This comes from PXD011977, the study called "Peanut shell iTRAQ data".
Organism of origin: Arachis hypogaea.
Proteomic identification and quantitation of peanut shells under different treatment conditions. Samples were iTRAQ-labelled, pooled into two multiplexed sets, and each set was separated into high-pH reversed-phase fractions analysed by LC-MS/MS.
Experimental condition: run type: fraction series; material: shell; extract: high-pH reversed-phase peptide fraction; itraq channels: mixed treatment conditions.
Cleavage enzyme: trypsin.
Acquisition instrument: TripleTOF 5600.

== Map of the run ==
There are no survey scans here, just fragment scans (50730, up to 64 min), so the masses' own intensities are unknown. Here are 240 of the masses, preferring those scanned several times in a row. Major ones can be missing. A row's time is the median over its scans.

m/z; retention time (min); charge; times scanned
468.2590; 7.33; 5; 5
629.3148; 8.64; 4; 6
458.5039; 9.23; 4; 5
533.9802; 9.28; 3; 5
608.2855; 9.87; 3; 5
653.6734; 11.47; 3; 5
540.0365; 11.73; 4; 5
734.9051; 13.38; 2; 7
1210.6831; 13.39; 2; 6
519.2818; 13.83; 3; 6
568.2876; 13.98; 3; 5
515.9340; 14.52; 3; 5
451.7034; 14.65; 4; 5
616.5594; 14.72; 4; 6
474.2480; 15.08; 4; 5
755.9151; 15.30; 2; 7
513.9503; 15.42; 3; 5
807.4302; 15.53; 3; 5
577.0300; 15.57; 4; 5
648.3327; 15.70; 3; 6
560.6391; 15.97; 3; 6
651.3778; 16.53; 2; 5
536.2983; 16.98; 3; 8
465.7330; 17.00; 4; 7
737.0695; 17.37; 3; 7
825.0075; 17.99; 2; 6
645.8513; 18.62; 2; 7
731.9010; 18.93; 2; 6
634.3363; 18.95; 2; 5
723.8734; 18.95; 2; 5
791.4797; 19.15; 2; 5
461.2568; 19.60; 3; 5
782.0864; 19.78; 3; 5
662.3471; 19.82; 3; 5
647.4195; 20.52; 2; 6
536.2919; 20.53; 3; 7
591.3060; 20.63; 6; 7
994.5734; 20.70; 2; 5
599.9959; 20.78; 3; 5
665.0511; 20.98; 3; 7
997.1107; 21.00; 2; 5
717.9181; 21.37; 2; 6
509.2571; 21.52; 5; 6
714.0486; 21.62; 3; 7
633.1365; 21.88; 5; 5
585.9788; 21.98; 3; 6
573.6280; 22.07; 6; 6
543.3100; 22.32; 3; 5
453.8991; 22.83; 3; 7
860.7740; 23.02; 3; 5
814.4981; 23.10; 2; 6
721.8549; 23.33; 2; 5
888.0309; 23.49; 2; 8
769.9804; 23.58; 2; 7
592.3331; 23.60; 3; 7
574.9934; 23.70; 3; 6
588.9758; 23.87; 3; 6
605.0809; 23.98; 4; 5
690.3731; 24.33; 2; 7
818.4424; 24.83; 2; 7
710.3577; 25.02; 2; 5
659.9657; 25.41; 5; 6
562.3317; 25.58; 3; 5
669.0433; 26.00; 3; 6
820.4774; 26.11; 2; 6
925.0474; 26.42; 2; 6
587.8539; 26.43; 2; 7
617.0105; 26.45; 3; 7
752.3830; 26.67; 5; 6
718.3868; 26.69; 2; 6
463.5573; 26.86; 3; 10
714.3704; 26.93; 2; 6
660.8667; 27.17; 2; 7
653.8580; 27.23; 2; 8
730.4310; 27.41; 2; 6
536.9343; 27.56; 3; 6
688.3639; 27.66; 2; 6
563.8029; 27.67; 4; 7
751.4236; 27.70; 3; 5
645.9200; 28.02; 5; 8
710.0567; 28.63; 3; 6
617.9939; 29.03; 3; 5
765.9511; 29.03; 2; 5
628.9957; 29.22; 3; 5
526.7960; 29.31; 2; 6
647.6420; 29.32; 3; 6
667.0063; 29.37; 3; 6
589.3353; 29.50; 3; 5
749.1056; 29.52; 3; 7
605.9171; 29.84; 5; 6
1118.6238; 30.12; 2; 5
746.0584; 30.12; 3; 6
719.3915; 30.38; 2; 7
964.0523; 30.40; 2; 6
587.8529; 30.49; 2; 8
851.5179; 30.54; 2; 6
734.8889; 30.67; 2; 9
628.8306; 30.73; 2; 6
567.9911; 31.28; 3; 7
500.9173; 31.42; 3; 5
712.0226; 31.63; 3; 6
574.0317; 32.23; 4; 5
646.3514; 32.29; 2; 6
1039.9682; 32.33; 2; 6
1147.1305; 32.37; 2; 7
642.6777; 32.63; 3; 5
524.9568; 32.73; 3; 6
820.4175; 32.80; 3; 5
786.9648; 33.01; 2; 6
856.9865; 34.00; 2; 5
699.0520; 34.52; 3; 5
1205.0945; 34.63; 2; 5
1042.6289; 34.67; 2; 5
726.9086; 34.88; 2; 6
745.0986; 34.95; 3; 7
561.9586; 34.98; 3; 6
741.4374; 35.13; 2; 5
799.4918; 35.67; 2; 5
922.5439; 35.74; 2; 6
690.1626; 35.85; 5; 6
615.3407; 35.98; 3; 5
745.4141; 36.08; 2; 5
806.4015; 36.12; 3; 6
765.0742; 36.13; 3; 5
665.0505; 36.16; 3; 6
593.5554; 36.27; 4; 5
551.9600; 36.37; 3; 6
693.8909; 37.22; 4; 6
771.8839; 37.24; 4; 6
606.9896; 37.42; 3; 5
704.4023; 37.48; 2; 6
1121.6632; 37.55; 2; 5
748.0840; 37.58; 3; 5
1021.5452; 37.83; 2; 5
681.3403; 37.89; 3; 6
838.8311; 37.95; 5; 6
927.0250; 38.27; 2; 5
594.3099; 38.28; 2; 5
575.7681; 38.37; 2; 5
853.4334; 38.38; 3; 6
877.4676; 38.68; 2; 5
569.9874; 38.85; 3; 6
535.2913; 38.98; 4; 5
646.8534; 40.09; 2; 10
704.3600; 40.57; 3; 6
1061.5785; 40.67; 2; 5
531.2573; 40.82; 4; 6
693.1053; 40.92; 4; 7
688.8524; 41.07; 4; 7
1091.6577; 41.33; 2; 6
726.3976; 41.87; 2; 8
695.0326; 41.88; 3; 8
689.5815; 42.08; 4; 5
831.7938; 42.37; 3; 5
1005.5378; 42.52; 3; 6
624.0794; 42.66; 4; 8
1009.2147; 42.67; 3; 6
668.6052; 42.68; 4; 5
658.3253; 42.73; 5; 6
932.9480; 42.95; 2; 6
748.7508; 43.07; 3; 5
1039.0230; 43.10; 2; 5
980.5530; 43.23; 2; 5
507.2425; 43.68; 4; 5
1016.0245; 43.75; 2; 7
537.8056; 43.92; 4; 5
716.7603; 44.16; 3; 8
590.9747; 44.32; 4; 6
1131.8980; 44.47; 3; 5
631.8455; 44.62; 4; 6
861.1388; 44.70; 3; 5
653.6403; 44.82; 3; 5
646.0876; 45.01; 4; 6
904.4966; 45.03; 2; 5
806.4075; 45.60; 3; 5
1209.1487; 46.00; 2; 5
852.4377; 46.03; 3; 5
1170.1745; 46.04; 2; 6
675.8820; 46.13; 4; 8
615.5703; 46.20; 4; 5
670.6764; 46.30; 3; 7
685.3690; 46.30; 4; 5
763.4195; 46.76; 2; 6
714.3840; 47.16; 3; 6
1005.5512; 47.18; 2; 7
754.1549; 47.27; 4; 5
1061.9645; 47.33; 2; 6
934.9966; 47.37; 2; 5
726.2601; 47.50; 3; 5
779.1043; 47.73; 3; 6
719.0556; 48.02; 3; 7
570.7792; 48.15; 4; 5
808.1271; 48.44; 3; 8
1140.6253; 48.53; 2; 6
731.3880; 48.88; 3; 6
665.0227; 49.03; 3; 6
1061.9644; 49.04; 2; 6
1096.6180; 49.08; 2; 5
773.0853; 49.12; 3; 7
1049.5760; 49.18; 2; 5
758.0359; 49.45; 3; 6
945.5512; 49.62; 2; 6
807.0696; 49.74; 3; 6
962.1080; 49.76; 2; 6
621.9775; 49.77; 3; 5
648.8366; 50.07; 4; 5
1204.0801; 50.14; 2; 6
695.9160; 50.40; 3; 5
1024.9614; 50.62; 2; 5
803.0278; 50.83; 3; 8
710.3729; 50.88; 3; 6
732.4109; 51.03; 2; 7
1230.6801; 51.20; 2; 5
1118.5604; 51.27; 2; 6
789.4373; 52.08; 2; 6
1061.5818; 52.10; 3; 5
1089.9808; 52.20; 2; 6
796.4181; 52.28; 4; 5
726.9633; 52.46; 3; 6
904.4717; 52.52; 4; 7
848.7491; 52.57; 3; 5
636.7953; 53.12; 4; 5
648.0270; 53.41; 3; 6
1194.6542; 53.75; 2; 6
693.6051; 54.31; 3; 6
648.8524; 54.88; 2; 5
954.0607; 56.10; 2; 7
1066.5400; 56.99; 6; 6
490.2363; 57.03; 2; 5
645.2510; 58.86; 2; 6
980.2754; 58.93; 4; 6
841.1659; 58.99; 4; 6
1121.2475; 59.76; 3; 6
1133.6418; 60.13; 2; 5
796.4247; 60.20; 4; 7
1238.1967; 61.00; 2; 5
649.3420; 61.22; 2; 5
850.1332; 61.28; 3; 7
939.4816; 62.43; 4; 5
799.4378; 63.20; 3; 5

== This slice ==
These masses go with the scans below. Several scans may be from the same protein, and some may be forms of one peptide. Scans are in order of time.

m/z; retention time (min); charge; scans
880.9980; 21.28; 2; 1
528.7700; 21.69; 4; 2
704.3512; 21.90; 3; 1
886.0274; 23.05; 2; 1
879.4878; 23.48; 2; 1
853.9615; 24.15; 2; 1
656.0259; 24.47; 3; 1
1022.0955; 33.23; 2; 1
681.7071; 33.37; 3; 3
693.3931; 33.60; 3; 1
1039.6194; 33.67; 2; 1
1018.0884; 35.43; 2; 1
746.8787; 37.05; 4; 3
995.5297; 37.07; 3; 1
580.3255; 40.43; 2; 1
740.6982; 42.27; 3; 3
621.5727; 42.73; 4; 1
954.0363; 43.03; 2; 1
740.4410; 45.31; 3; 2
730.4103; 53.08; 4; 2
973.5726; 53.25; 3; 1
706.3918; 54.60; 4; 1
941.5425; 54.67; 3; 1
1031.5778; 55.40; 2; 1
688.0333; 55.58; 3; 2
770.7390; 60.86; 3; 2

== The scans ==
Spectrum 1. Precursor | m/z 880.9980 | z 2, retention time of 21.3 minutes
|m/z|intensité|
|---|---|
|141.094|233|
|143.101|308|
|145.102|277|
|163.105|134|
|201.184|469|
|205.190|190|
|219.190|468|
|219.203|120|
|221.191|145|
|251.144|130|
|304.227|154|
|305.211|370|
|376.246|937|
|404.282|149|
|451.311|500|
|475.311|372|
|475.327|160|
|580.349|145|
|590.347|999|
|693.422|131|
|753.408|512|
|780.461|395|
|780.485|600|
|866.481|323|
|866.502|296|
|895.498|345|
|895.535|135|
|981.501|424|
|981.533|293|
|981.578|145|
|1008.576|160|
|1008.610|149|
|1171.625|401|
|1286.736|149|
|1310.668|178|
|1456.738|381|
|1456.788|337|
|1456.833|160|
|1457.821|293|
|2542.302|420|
Peak annotations: 451.31 y(1), 580.35 y(2), 780.49 y(4), 895.50 y(5), 1008.58 y(6), 1171.63 y(7), 376.25 b(1), 475.31 b(2), 590.35 b(3), 753.41 b(4), 866.50 b(5), 981.53 b(6), 1310.67 b(9), 305.21 intact tag
Proposed sequence: (itraq8)-AVDYLN(deam)SLEK(itraq8), very strong
Source protein: phosphoenolpyruvate carboxykinase (ATP) (Ahy_A08g038631, A0A445BU86)

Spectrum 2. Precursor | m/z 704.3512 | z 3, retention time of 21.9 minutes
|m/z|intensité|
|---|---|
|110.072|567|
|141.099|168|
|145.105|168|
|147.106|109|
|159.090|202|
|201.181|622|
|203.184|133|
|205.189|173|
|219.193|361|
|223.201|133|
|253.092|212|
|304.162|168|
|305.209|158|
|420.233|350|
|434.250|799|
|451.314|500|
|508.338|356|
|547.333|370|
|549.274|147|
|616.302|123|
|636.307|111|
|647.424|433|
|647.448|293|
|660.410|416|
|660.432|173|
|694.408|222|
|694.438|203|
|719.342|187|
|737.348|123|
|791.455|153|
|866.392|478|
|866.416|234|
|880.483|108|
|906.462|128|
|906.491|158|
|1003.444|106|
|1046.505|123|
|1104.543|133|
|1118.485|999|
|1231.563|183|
Peak annotations: 451.31 y(1), 508.34 y(2), 694.41 y(3), 880.48 y(4), 420.23 b(1), 549.27 b(2), 636.31 b(3), 737.35 b(4), 866.42 b(5), 1003.44 b(6), 1118.49 b(7), 1231.56 b(8), 616.30 b(8)++, 719.34 b(4)-H2O, 253.09 int HD, 110.07 imm H, 159.09 imm W, 305.21 intact tag
Proposed sequence: (itraq8)-DESTEHDLWWGK(itraq8), very strong
Source protein: phosphoenolpyruvate carboxykinase (ATP) (Ahy_A08g038631, A0A445BU86)

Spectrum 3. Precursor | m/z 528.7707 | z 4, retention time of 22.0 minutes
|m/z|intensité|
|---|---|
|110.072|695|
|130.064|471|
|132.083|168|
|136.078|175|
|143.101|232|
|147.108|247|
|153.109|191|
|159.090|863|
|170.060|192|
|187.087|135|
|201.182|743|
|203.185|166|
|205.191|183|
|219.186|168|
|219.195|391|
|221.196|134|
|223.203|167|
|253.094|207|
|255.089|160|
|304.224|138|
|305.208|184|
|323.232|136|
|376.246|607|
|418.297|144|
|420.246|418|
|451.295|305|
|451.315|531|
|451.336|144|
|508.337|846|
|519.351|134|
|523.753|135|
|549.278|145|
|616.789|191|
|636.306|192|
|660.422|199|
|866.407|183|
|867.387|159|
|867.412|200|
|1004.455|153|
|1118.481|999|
Peak annotations: 451.32 y(1), 508.34 y(2), 549.28 b(2), 636.31 b(3), 866.41 b(5), 1118.48 b(7), 253.09 int HD, 110.07 imm H, 159.09 imm W, 305.21 intact tag, 867.41 b(5) M+1
Proposed sequence: (itraq8)-DESTEHDLWWGK(itraq8) selected as M+1, very strong
Source protein: phosphoenolpyruvate carboxykinase (ATP) (Ahy_A08g038631, A0A445BU86)

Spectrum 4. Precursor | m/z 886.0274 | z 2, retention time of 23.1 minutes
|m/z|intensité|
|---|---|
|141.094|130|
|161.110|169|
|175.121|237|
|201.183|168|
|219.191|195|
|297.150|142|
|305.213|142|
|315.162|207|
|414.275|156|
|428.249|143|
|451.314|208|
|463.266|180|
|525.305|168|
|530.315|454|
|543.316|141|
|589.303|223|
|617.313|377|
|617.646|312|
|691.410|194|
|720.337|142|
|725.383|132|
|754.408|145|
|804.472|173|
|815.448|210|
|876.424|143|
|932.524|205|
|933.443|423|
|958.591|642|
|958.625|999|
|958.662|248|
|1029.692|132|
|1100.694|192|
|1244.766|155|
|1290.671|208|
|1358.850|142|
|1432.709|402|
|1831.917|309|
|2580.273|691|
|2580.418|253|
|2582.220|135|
Peak annotations: 451.31 y(1), 958.63 y(6), 1100.69 y(8), 1244.77 y(10), 315.16 b(3), 297.15 b(3)-H2O, 725.38 b(8)-NH3, 428.25 int NTVL, 305.21 intact tag
Proposed sequence: VNTVLGSAAPPLTVK(itraq8), moderate
Source protein: Dolichyl-diphosphooligosaccharide--protein glycosyltransferase subunit 2 (Ahy_A06g027778, A0A445CPR3), if the peptide is right

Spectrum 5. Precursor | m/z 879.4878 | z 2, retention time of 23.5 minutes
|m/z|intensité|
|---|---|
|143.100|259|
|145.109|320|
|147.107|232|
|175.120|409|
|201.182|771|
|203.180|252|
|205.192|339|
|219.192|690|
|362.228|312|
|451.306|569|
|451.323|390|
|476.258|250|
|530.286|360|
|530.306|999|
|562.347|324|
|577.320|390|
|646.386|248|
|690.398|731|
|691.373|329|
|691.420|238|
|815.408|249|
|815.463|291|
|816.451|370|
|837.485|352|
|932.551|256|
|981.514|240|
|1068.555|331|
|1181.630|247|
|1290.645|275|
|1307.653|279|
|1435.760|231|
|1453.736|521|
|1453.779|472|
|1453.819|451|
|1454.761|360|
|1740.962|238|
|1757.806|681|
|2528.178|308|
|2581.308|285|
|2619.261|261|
Peak annotations: 451.32 y(1), 1068.56 y(6), 1181.63 y(7), 362.23 b(1), 577.32 b(3), 690.40 b(4), 837.49 b(5), 981.51 b(7), 1307.65 b(9), 816.45 y(4)-H2O, 1290.65 b(9)-NH3
Proposed sequence: (itraq8)-GNTLFSGYYK(itraq8), very strong
Source protein: Long-chain-fatty-acid--CoA ligase (Ahy_A05g024709, A0A445D6G5)

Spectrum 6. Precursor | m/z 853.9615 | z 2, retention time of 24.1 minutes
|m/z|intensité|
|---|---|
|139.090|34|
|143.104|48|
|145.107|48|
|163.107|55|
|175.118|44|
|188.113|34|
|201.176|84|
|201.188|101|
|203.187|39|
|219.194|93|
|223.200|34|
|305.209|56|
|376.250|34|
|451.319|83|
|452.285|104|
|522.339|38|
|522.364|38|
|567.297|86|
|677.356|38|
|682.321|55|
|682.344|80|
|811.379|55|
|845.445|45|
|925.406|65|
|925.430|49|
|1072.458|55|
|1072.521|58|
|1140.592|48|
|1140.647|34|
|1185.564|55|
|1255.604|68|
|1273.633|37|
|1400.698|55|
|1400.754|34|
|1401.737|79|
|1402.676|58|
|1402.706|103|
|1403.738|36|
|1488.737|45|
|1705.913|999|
Peak annotations: 451.32 y(1), 522.36 y(2), 1140.65 y(7), 452.29 b(1), 567.30 b(2), 682.34 b(3), 811.38 b(4), 925.43 b(5), 1185.56 b(7), 845.45 precursor-NH3++
Proposed sequence: (itraq8)-FDDENFIAK(itraq8), very strong
Source protein: peptidylprolyl isomerase (Ahy_B08g089978, A0A444XZ95)

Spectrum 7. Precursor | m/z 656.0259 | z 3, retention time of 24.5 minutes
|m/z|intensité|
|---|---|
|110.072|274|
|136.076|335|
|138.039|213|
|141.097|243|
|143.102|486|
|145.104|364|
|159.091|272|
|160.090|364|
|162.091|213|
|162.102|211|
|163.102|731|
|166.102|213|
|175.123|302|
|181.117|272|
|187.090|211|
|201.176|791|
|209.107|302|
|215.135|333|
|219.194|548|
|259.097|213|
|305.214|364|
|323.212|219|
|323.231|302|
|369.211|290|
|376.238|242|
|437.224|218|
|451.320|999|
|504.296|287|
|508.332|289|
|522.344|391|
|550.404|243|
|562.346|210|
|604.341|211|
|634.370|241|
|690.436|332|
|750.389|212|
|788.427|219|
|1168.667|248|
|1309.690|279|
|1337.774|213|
Peak annotations: 451.32 y(1), 508.33 y(2), 562.35 y(3)-NH3, 136.08 imm Y, 305.21 intact tag
Proposed sequence: (itraq8)-DLQFLSDYTAGK(itraq8), very weak
Source protein: Uncharacterized protein (Ahy_A08g039004, A0A445BV10), if the peptide is right

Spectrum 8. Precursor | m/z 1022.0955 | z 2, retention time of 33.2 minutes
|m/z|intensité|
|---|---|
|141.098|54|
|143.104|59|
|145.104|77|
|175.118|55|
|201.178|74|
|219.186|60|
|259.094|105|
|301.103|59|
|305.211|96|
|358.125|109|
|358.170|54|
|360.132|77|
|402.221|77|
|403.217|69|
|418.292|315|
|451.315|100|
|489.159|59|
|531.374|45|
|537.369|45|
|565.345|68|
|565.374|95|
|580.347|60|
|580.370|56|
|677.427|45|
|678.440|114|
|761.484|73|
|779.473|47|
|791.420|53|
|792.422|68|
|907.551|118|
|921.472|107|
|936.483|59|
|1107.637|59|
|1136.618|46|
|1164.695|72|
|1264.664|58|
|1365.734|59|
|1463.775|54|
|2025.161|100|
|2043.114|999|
Peak annotations: 451.32 y(1), 580.37 y(2), 936.48 y(6), 1136.62 y(8), 1264.66 y(9), 1365.73 y(10), 418.29 b(1), 565.37 b(2), 678.44 b(3), 907.55 b(5), 1164.70 b(8), 761.48 b(4)-H2O, 537.37 a(2), 305.21 intact tag
Proposed sequence: (itraq8)-LFLTQLSGPSDEK(itraq8), very strong
Source protein: SMP-30/Gluconolactonase/LRE-like region domain-containing protein (Ahy_B09g096037, A0A444XHY4)

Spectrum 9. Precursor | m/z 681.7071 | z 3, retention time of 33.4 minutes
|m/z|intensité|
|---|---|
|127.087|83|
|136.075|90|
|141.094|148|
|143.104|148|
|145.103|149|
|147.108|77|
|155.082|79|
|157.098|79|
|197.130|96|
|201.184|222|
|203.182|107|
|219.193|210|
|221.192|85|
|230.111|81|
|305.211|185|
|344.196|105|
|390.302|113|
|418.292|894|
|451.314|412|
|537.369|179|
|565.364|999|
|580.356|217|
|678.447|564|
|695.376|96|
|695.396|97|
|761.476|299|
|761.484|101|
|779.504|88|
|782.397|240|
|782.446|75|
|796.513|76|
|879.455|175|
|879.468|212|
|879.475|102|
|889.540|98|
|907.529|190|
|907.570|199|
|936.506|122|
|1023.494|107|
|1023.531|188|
The same neutral mass as scan 8, in a different charge state and at about the same time. Shared peaks include scan 8's b(1), b(2), b(3), b(5), y(1) and y(2).
Peak annotations: 451.31 y(1), 580.36 y(2), 695.40 y(3), 879.48 y(5), 936.51 y(6), 1023.53 y(7), 418.29 b(1), 565.36 b(2), 678.45 b(3), 779.50 b(4), 907.57 b(5), 761.48 b(4)-H2O, 889.54 b(5)-H2O, 390.30 a(1), 537.37 a(2), 127.09 int GP-CO, 155.08 int GP, 305.21 intact tag
Proposed sequence: (itraq8)-LFLTQLSGPSDEK(itraq8), very strong
Source protein: SMP-30/Gluconolactonase/LRE-like region domain-containing protein (Ahy_B09g096037, A0A444XHY4)

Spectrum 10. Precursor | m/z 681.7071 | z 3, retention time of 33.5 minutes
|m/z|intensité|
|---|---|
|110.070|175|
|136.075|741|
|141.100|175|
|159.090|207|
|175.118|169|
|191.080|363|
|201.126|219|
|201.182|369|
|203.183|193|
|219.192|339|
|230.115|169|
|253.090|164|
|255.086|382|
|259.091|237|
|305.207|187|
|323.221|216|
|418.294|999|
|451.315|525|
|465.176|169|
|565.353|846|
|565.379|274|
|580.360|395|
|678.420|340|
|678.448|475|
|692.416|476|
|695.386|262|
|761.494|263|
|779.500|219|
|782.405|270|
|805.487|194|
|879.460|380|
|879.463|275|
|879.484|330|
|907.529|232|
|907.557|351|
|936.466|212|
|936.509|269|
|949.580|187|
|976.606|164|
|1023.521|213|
Same precursor as scan 9 and at about the same time. Shared peaks include that scan's b(4), b(5), y(1), y(2), y(3), y(5), y(6) and y(7).
Peak annotations: 451.32 y(1), 580.36 y(2), 695.39 y(3), 782.41 y(4), 879.46 y(5), 936.51 y(6), 1023.52 y(7), 418.29 b(1), 678.45 b(3), 779.50 b(4), 907.56 b(5), 761.49 b(4)-H2O
Proposed sequence: (itraq8)-LFLTQLSGPSDEK(itraq8), very strong
Source protein: SMP-30/Gluconolactonase/LRE-like region domain-containing protein (Ahy_B09g096037, A0A444XHY4)

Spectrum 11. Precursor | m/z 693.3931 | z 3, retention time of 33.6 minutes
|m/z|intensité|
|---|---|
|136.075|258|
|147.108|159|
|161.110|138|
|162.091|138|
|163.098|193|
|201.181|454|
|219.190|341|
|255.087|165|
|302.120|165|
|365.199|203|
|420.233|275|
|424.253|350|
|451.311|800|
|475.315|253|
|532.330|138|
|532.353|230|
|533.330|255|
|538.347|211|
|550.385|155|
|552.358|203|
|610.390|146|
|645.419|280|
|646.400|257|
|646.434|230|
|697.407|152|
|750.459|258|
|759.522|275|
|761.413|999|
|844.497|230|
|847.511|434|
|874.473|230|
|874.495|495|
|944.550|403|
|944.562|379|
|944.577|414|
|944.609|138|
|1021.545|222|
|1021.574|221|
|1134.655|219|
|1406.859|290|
Peak annotations: 451.31 y(1), 552.36 y(2), 750.46 y(4), 847.51 y(5), 944.58 y(6), 420.23 b(1), 761.41 b(5), 874.50 b(6), 1021.57 b(7), 1134.66 b(8)
Proposed sequence: (itraq8)-DGLGNIFLPPPTTK(itraq8), very strong
Source protein: Inosine nucleosidase (Ahy_A06g028144, A0A445CQH0)

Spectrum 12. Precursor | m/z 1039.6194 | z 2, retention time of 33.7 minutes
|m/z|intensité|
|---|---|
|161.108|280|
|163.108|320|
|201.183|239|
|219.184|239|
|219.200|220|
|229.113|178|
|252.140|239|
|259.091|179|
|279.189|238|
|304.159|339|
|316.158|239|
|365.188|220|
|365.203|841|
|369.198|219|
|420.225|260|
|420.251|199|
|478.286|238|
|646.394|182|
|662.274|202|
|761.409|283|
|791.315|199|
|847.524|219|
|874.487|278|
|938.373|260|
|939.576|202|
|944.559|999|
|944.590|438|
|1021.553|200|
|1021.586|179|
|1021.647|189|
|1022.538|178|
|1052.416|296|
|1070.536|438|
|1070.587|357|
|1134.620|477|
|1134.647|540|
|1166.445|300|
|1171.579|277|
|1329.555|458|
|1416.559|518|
The same neutral mass as scan 11, in a different charge state and at about the same time. The peaks in common include that scan's b(5), b(6), b(7), b(8), y(5) and y(6).
Peak annotations: 847.52 y(5), 944.56 y(6), 761.41 b(5), 874.49 b(6), 1021.55 b(7), 1134.65 b(8)
Proposed sequence: (itraq8)-DGLGNIFLPPPTTK(itraq8), strong
Source protein: Inosine nucleosidase (Ahy_A06g028144, A0A445CQH0)

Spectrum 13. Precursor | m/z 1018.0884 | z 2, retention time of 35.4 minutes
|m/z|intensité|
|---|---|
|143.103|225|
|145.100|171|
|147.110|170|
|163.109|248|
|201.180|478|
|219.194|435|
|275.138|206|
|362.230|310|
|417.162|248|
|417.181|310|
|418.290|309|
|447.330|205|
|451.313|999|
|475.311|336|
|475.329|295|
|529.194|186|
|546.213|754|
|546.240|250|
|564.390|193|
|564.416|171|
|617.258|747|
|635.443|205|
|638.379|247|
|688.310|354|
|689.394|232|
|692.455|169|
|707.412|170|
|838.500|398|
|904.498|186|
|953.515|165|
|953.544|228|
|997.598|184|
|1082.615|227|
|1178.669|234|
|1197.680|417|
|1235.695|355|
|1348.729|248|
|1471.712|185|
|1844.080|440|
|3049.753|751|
Peak annotations: 451.31 y(1), 564.39 y(2), 692.46 y(3), 1197.68 y(7), 362.23 b(1), 475.31 b(2), 638.38 b(3), 838.50 b(5), 953.52 b(6), 707.41 b(4)-H2O, 447.33 a(2)
Proposed sequence: (itraq8)-GIYSLN(deam)NYLQIK(itraq8), strong
Source protein: aldehyde dehydrogenase (NAD(+)) (Ahy_B01g054897, A0A445AUI1)

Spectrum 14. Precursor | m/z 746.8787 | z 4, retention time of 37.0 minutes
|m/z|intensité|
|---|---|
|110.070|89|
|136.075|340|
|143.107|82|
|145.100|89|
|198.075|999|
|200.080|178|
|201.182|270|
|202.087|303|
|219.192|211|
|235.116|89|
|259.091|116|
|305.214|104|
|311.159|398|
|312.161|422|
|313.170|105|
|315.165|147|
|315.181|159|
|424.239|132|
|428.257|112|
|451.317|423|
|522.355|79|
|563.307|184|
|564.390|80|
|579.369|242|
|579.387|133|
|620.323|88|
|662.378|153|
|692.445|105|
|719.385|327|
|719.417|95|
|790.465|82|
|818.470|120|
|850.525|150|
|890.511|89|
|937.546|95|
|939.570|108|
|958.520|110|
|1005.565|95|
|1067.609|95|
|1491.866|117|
Peak annotations: 451.32 y(1), 890.51 y(6), 1005.57 y(7), 620.32 y(9)++, 563.31 b(4), 662.38 b(5), 818.47 b(7), 719.42 y(4)-NH3, 958.52 b(9)-H2O, 315.17 int GVGT, 110.07 imm H, 136.08 imm Y, 305.21 intact tag
Proposed sequence: (itraq8)-SGGGVGVGTYLSGFAMPHDGPGDLK(itraq8), strong
Source protein: HpcH/HpaI aldolase/citrate lyase domain-containing protein (Ahy_B10g106173, A0A444XA21)

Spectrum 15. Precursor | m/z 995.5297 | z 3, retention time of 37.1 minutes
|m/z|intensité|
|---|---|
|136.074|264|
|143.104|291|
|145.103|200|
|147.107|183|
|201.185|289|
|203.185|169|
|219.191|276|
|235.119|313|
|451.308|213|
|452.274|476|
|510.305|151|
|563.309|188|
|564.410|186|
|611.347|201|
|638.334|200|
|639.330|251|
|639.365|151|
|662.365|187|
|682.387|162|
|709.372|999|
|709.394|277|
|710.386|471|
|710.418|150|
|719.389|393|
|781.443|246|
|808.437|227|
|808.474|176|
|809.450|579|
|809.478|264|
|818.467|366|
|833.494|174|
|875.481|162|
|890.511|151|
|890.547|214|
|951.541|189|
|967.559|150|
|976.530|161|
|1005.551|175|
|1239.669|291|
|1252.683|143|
Same neutral mass as scan 14, at another charge and at about the same time. Shared peaks include that scan's b(4), b(5), b(7), y(6) and y(7).
Peak annotations: 564.41 y(2), 833.49 y(5), 890.51 y(6), 1005.55 y(7), 1239.67 y(9), 563.31 b(4), 662.37 b(5), 719.39 b(6), 818.47 b(7), 875.48 b(8), 976.53 b(9), 1252.68 b(11), 136.07 imm Y
Proposed sequence: (itraq8)-SGGGVGVGTYLSGFAMPHDGPGDLK(itraq8), very strong
Source protein: HpcH/HpaI aldolase/citrate lyase domain-containing protein (Ahy_B10g106173, A0A444XA21)

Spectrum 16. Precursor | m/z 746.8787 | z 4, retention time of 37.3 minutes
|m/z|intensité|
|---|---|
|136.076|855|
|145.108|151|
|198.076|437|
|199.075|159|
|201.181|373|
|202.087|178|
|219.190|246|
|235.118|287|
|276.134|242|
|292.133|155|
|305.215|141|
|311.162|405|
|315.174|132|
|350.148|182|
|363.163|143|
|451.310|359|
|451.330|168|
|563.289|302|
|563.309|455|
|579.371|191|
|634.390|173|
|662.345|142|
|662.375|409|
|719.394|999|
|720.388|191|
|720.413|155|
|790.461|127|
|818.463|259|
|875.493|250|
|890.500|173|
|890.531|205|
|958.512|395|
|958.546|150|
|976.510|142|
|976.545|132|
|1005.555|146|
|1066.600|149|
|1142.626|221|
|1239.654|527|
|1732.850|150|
The same precursor as scan 14 and at about the same time. Shared peaks include scan 14's b(4), b(5), b(7), y(1), y(6) and y(7).
Peak annotations: 451.31 y(1), 890.53 y(6), 1005.56 y(7), 1142.63 y(8), 1239.65 y(9), 1732.85 y(14), 563.31 b(4), 662.38 b(5), 719.39 b(6), 818.46 b(7), 875.49 b(8), 976.55 b(9), 563.29 y(8)-NH3++, 958.51 b(9)-H2O, 235.12 int PH, 276.13 int GFA, 350.15 int PHD, 363.16 int SGFA, 136.08 imm Y
Proposed sequence: (itraq8)-SGGGVGVGTYLSGFAMPHDGPGDLK(itraq8), very strong
Source protein: HpcH/HpaI aldolase/citrate lyase domain-containing protein (Ahy_B10g106173, A0A444XA21)

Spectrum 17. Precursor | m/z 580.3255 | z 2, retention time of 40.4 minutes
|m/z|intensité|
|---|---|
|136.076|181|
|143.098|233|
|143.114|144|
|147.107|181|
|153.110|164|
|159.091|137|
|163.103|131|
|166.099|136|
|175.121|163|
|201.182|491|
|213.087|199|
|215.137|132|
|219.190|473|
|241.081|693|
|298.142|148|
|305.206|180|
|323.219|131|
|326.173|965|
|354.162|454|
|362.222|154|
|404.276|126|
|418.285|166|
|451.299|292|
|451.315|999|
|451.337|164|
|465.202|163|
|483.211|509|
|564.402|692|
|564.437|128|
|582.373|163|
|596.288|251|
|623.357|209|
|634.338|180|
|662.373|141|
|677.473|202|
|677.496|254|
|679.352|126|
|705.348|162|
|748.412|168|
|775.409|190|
Peak annotations: -
Proposed sequence: no reliable match

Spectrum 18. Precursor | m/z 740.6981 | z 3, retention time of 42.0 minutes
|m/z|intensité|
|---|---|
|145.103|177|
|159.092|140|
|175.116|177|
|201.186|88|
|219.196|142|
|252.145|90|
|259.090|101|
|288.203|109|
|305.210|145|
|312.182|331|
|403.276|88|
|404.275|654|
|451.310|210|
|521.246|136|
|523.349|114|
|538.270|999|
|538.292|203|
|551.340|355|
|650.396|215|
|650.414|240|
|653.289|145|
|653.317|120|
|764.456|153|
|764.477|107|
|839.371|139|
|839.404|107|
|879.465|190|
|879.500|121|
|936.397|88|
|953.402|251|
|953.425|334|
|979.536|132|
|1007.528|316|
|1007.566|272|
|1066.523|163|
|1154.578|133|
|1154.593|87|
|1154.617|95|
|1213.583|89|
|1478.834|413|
Peak annotations: 175.12 y(1), 312.18 y(2), 538.27 y(4), 653.29 y(5), 839.37 y(6), 953.43 y(7), 1066.52 y(8), 1213.58 y(9), 404.28 b(1), 551.34 b(2), 650.41 b(3), 764.46 b(4), 879.50 b(5), 1007.53 b(6), 1154.62 b(7), 521.25 y(4)-NH3, 936.40 y(7)-NH3, 523.35 a(2), 159.09 imm W, 305.21 intact tag
Proposed sequence: (itraq8)-VFVNDQFLNWDPEHR, very strong
Source protein: phosphoenolpyruvate carboxykinase (ATP) (Ahy_A08g038631, A0A445BU86)

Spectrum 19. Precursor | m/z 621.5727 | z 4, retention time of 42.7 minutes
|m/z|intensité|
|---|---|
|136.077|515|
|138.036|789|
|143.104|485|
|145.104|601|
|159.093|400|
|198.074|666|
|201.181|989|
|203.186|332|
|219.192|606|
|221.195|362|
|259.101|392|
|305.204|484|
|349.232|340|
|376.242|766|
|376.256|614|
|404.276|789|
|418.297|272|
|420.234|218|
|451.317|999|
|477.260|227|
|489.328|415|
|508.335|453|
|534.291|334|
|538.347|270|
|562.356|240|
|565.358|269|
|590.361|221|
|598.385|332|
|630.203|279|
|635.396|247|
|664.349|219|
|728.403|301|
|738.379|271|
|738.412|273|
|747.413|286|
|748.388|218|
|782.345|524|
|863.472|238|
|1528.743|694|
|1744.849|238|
Peak annotations: -
Proposed sequence: not identified

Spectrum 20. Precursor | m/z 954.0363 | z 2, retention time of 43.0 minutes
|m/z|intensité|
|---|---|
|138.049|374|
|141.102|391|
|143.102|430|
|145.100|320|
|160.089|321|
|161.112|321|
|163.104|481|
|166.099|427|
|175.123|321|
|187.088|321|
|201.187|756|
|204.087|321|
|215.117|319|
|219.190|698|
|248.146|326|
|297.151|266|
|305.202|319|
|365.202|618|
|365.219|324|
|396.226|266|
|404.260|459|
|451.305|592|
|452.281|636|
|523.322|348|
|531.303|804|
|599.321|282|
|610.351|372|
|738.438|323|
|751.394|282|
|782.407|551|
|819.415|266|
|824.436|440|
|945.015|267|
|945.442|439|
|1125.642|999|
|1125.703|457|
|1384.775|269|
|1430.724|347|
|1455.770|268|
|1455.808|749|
Peak annotations: 1125.64 y(10), 1455.77 y(14), 452.28 b(1), 523.32 b(2), 610.35 b(3), 782.41 b(5), 945.02 precursor-H2O++
Proposed sequence: (itraq8)-FASGDGSLPELQILR, strong
Source protein: type I protein arginine methyltransferase (Ahy_A04g020799, A0A445DIK1)

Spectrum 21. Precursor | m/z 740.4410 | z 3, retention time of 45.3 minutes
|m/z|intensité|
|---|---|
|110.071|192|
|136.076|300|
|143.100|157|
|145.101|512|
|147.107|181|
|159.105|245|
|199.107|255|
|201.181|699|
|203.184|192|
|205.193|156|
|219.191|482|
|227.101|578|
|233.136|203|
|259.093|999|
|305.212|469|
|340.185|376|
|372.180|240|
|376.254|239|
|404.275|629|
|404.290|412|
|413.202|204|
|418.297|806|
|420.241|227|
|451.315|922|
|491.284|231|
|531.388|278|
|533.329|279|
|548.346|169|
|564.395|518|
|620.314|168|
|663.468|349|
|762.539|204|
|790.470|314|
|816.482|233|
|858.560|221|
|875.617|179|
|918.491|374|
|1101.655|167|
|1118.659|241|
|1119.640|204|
Peak annotations: 451.32 y(1), 564.40 y(2), 663.47 y(3), 762.54 y(4), 875.62 y(5), 816.48 y(12)++, 418.30 b(1), 531.39 b(2), 790.47 b(5), 340.19 int PEL, 305.21 intact tag
Proposed sequence: (itraq8)-LLGSDQLSPELVVLK(itraq8), very strong
Source protein: Sec16 Sec23-binding domain-containing protein (Ahy_A03g016018, A0A445E1Z9)

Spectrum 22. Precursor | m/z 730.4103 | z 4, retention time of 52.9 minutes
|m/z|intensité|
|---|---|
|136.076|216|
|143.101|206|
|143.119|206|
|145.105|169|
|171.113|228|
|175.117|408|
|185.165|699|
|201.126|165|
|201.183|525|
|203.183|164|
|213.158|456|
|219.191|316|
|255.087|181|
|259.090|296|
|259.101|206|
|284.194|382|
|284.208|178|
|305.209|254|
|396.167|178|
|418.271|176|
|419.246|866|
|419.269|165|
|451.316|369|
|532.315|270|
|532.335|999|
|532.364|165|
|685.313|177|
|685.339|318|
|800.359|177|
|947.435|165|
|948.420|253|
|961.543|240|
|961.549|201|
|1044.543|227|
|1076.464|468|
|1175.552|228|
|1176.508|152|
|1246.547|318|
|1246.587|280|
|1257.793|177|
Peak annotations: 451.32 y(1), 532.34 b(2), 961.54 b(6)
Proposed sequence: (itraq8)-NLPFNATVEQLEEVFK(itraq8)K(itraq8), weak
Source protein: Ras GTPase-activating protein-binding protein (Ahy_B01g056636, A0A445AZ83), if the peptide is right

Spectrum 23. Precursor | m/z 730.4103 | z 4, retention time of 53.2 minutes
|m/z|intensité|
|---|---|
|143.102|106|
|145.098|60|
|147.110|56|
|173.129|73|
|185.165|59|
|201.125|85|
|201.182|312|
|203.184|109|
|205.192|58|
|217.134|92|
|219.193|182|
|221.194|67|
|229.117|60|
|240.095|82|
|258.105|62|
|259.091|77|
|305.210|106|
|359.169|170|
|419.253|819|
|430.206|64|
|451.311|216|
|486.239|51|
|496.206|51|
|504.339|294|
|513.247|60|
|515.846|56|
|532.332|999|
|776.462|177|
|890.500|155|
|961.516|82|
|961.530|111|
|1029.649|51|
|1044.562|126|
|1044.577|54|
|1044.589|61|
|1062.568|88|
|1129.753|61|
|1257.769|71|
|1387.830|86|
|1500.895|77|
Peak annotations: 451.31 y(1), 515.85 y(3)++, 1129.75 y(4), 1387.83 y(6), 1500.90 y(7), 419.25 b(1), 532.33 b(2), 776.46 b(4), 890.50 b(5), 961.53 b(6), 1062.57 b(7), 1044.58 b(7)-H2O, 504.34 a(2), 229.12 int VE, 240.10 int EQ-H2O, 258.11 int EQ, 259.09 int EE, 359.17 int PFN, 430.21 int PFNA, 305.21 intact tag
Proposed sequence: (itraq8)-NLPFNATVEQLEEVFK(itraq8)K(itraq8), very strong
Source protein: Ras GTPase-activating protein-binding protein (Ahy_B01g056636, A0A445AZ83)

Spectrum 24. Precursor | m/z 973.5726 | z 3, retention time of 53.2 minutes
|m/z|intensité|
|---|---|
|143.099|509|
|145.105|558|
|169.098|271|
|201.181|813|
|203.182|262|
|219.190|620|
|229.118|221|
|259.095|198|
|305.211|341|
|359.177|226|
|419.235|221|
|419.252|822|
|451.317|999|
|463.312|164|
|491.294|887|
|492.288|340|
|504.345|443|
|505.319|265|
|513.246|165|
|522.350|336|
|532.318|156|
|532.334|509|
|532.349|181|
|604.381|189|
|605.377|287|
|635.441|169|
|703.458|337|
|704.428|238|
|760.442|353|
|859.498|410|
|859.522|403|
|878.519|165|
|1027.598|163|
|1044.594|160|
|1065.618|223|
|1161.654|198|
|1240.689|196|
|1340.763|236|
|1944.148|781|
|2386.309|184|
Same neutral mass as scan 23, in a different charge state and at about the same time. Recurring here: scan 23's b(1), b(2) and y(1).
Peak annotations: 451.32 y(1), 419.25 b(1), 532.33 b(2), 1161.65 b(8), 1044.59 b(7)-H2O, 504.35 a(2), 305.21 intact tag
Proposed sequence: (itraq8)-NLPFNATVEQLEEVFK(itraq8)K(itraq8), strong
Source protein: Ras GTPase-activating protein-binding protein (Ahy_B01g056636, A0A445AZ83)

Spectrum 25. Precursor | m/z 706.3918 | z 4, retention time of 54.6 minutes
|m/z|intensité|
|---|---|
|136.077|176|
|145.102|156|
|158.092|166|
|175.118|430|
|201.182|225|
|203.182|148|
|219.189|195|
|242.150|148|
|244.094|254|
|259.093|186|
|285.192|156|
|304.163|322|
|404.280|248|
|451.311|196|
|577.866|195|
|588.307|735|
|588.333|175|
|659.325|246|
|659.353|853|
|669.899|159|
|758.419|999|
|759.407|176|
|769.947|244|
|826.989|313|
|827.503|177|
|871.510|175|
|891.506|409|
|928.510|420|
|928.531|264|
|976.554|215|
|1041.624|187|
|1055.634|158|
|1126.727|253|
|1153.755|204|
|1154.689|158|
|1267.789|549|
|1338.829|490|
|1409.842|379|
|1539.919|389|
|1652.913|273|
Peak annotations: 175.12 y(1), 588.31 y(5), 659.35 y(6), 758.42 y(7), 871.51 y(8), 928.53 y(9), 1041.62 y(10), 404.28 b(1), 1055.63 b(7), 577.87 b(8)++, 1267.79 b(9), 1338.83 b(10), 826.99 b(13)++, 891.51 b(14)++, 976.55 b(16)++, 158.09 y(1)-NH3, 242.15 int LQ, 244.09 int EN
Proposed sequence: (itraq8)-VEVRPGLVLAAENELGIVAGLQDR, very strong
Source protein: glucuronokinase (Ahy_B01g051371, A0A445ALJ5)

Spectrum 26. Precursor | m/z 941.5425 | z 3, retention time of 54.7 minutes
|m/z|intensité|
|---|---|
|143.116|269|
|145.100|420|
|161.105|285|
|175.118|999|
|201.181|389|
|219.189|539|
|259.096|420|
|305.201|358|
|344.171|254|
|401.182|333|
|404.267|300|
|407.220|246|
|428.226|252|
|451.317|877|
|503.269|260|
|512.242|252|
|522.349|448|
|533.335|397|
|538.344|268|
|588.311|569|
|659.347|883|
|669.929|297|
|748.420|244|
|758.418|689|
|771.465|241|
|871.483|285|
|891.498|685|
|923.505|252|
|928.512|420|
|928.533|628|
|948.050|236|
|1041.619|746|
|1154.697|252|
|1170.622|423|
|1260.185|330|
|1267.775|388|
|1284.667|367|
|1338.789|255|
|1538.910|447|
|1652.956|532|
Same neutral mass as scan 25, in a different charge state and at about the same time. The peaks in common include scan 25's b(14)++, y(1), y(5), y(6), y(7), y(9) and y(10).
Peak annotations: 175.12 y(1), 588.31 y(5), 659.35 y(6), 758.42 y(7), 871.48 y(8), 928.51 y(9), 1041.62 y(10), 1284.67 y(12), 669.93 b(10)++, 1538.91 b(12), 1652.96 b(13), 891.50 b(14)++, 948.05 b(15)++, 401.18 y(3)-NH3, 771.47 b(4)-NH3
Proposed sequence: (itraq8)-VEVRPGLVLAAENELGIVAGLQDR, strong
Source protein: glucuronokinase (Ahy_B01g051371, A0A445ALJ5)

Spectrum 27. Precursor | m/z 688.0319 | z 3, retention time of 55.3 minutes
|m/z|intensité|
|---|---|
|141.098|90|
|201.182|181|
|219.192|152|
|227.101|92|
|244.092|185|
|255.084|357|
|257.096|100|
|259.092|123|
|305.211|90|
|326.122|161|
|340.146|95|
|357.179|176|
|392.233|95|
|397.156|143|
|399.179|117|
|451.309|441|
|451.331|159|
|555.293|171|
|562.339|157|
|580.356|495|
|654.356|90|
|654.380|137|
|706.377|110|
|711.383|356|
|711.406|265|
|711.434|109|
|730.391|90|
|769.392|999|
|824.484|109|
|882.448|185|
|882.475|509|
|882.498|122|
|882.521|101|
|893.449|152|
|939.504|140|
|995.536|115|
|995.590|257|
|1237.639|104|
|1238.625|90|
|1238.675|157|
Peak annotations: 451.31 y(1), 580.36 y(2), 711.41 y(3), 824.48 y(4), 939.50 y(5), 654.38 b(3), 769.39 b(4), 882.50 b(5), 995.59 b(6), 1238.68 b(8), 562.34 y(2)-H2O, 244.09 int QD, 357.18 int LQD, 305.21 intact tag
Proposed sequence: (itraq8)-SYVDLLQDLMEK(itraq8), very strong
Source protein: Sec16 Sec23-binding domain-containing protein (Ahy_A03g016018, A0A445E1Z9)

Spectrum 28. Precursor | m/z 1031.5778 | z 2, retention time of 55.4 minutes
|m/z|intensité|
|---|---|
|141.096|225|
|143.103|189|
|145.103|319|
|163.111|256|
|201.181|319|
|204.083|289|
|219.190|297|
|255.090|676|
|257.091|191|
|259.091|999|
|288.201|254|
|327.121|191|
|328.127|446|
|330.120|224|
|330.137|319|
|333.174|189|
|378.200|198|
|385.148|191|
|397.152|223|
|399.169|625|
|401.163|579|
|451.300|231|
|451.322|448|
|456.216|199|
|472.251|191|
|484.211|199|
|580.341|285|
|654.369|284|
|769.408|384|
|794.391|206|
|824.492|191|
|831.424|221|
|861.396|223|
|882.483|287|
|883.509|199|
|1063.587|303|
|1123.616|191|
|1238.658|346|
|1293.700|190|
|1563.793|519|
Same neutral mass as scan 27, at another charge and at about the same time. The peaks in common include scan 27's b(3), b(4), b(5), b(8) and y(4).
Peak annotations: 451.32 y(1), 824.49 y(4), 654.37 b(3), 769.41 b(4), 882.48 b(5), 1123.62 b(7), 1238.66 b(8)
Proposed sequence: (itraq8)-SYVDLLQDLMEK(itraq8), very strong
Source protein: Sec16 Sec23-binding domain-containing protein (Ahy_A03g016018, A0A445E1Z9)

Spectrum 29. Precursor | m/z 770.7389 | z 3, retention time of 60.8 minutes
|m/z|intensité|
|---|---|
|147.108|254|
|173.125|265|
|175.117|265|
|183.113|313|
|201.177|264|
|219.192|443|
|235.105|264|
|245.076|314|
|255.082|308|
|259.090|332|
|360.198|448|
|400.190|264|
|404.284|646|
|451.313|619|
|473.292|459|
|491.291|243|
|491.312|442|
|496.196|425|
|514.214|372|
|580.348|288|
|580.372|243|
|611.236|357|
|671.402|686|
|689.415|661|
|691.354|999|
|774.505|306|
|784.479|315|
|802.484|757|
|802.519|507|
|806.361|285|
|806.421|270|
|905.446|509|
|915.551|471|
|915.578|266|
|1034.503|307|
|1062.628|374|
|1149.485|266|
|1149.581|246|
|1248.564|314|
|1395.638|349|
Peak annotations: 175.12 y(1), 360.20 y(3), 473.29 y(4), 691.35 y(6), 905.45 y(8), 1034.50 y(9), 1248.56 y(11), 1395.64 y(12), 404.28 b(1), 491.31 b(2), 689.42 b(4), 802.48 b(5), 915.58 b(6), 671.40 b(4)-H2O, 784.48 b(5)-H2O, 774.51 a(5), 245.08 int DE
Proposed sequence: (itraq8)-VSPTIIFVDEVDSMLGQR, very strong
Source protein: AAA+ ATPase domain-containing protein (Ahy_A05g024677, A0A445D6C5)

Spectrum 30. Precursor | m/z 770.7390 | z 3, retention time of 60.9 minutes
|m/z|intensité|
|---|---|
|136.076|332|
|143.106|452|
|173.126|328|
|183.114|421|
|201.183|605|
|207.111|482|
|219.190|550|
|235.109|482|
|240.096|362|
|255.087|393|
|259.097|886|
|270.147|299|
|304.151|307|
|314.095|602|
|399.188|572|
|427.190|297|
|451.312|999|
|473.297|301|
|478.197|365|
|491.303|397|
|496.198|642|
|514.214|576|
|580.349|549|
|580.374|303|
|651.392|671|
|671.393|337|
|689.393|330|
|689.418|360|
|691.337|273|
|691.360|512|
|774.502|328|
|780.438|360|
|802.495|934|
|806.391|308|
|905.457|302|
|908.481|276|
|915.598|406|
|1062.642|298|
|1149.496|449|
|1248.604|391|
Same precursor as scan 29 and at about the same time. The peaks in common include that scan's b(2), b(4), b(5), b(6), y(6) and y(8).
Peak annotations: 691.36 y(6), 806.39 y(7), 905.46 y(8), 1248.60 y(11), 491.30 b(2), 689.42 b(4), 802.50 b(5), 915.60 b(6), 1062.64 b(7), 473.30 b(2)-H2O, 671.39 b(4)-H2O, 774.50 a(5)
Proposed sequence: (itraq8)-VSPTIIFVDEVDSMLGQR, strong
Source protein: AAA+ ATPase domain-containing protein (Ahy_A05g024677, A0A445D6C5)

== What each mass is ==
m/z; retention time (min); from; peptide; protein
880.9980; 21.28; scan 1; (itraq8)-AVDYLN(deam)SLEK(itraq8); phosphoenolpyruvate carboxykinase (ATP) (A0A445BU86)
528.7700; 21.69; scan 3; (itraq8)-DESTEHDLWWGK(itraq8) selected as M+1; phosphoenolpyruvate carboxykinase (ATP) (A0A445BU86)
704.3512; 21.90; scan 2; (itraq8)-DESTEHDLWWGK(itraq8); phosphoenolpyruvate carboxykinase (ATP) (A0A445BU86)
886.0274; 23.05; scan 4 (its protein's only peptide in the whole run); VNTVLGSAAPPLTVK(itraq8) (uncertain); Dolichyl-diphosphooligosaccharide--protein glycosyltransferase subunit 2 (A0A445CPR3), if the peptide is right (rests on one peptide)
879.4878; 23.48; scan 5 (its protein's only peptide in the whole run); (itraq8)-GNTLFSGYYK(itraq8); Long-chain-fatty-acid--CoA ligase (A0A445D6G5) (rests on one peptide)
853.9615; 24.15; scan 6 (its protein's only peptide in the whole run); (itraq8)-FDDENFIAK(itraq8); peptidylprolyl isomerase (A0A444XZ95) (rests on one peptide)
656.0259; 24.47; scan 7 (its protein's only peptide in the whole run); (itraq8)-DLQFLSDYTAGK(itraq8) (only a guess); Uncharacterized protein (A0A445BV10), if the peptide is right (rests on one peptide)
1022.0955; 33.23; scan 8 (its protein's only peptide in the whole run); (itraq8)-LFLTQLSGPSDEK(itraq8); SMP-30/Gluconolactonase/LRE-like region domain-containing protein (A0A444XHY4) (rests on one peptide)
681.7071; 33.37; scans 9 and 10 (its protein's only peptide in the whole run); (itraq8)-LFLTQLSGPSDEK(itraq8); SMP-30/Gluconolactonase/LRE-like region domain-containing protein (A0A444XHY4) (rests on one peptide)
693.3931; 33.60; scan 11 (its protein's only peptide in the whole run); (itraq8)-DGLGNIFLPPPTTK(itraq8); Inosine nucleosidase (A0A445CQH0) (rests on one peptide)
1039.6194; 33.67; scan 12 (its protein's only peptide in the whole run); (itraq8)-DGLGNIFLPPPTTK(itraq8); Inosine nucleosidase (A0A445CQH0) (rests on one peptide)
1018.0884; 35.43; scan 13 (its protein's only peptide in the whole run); (itraq8)-GIYSLN(deam)NYLQIK(itraq8); aldehyde dehydrogenase (NAD(+)) (A0A445AUI1) (rests on one peptide)
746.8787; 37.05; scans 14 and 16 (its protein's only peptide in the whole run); (itraq8)-SGGGVGVGTYLSGFAMPHDGPGDLK(itraq8); HpcH/HpaI aldolase/citrate lyase domain-containing protein (A0A444XA21) (rests on one peptide)
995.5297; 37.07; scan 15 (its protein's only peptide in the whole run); (itraq8)-SGGGVGVGTYLSGFAMPHDGPGDLK(itraq8); HpcH/HpaI aldolase/citrate lyase domain-containing protein (A0A444XA21) (rests on one peptide)
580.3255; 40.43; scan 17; no label; -
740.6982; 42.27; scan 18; (itraq8)-VFVNDQFLNWDPEHR; phosphoenolpyruvate carboxykinase (ATP) (A0A445BU86)
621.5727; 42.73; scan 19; no label; -
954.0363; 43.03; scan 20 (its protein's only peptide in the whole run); (itraq8)-FASGDGSLPELQILR; type I protein arginine methyltransferase (A0A445DIK1) (rests on one peptide)
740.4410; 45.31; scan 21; (itraq8)-LLGSDQLSPELVVLK(itraq8); Sec16 Sec23-binding domain-containing protein (A0A445E1Z9)
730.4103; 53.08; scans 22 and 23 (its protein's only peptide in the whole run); (itraq8)-NLPFNATVEQLEEVFK(itraq8)K(itraq8); Ras GTPase-activating protein-binding protein (A0A445AZ83) (rests on one peptide)
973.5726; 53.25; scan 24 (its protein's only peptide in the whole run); (itraq8)-NLPFNATVEQLEEVFK(itraq8)K(itraq8); Ras GTPase-activating protein-binding protein (A0A445AZ83) (rests on one peptide)
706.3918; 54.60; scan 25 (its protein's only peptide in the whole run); (itraq8)-VEVRPGLVLAAENELGIVAGLQDR; glucuronokinase (A0A445ALJ5) (rests on one peptide)
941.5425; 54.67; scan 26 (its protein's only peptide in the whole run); (itraq8)-VEVRPGLVLAAENELGIVAGLQDR; glucuronokinase (A0A445ALJ5) (rests on one peptide)
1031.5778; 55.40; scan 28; (itraq8)-SYVDLLQDLMEK(itraq8); Sec16 Sec23-binding domain-containing protein (A0A445E1Z9)
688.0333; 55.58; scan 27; (itraq8)-SYVDLLQDLMEK(itraq8); Sec16 Sec23-binding domain-containing protein (A0A445E1Z9)
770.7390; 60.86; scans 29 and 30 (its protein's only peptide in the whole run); (itraq8)-VSPTIIFVDEVDSMLGQR; AAA+ ATPase domain-containing protein (A0A445D6C5) (rests on one peptide)

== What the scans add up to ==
- Scans 1, 2, 3 and 18: 3 peptides of phosphoenolpyruvate carboxykinase (ATP) (Ahy_A08g038631, A0A445BU86). These scans cover residues 211-222 and 241-265 of its 703 residues.
- Scans 21, 27 and 28: 2 peptides of Sec16 Sec23-binding domain-containing protein (Ahy_A03g016018, A0A445E1Z9). These scans cover residues 707-718 and 761-775 of its 1117 residues.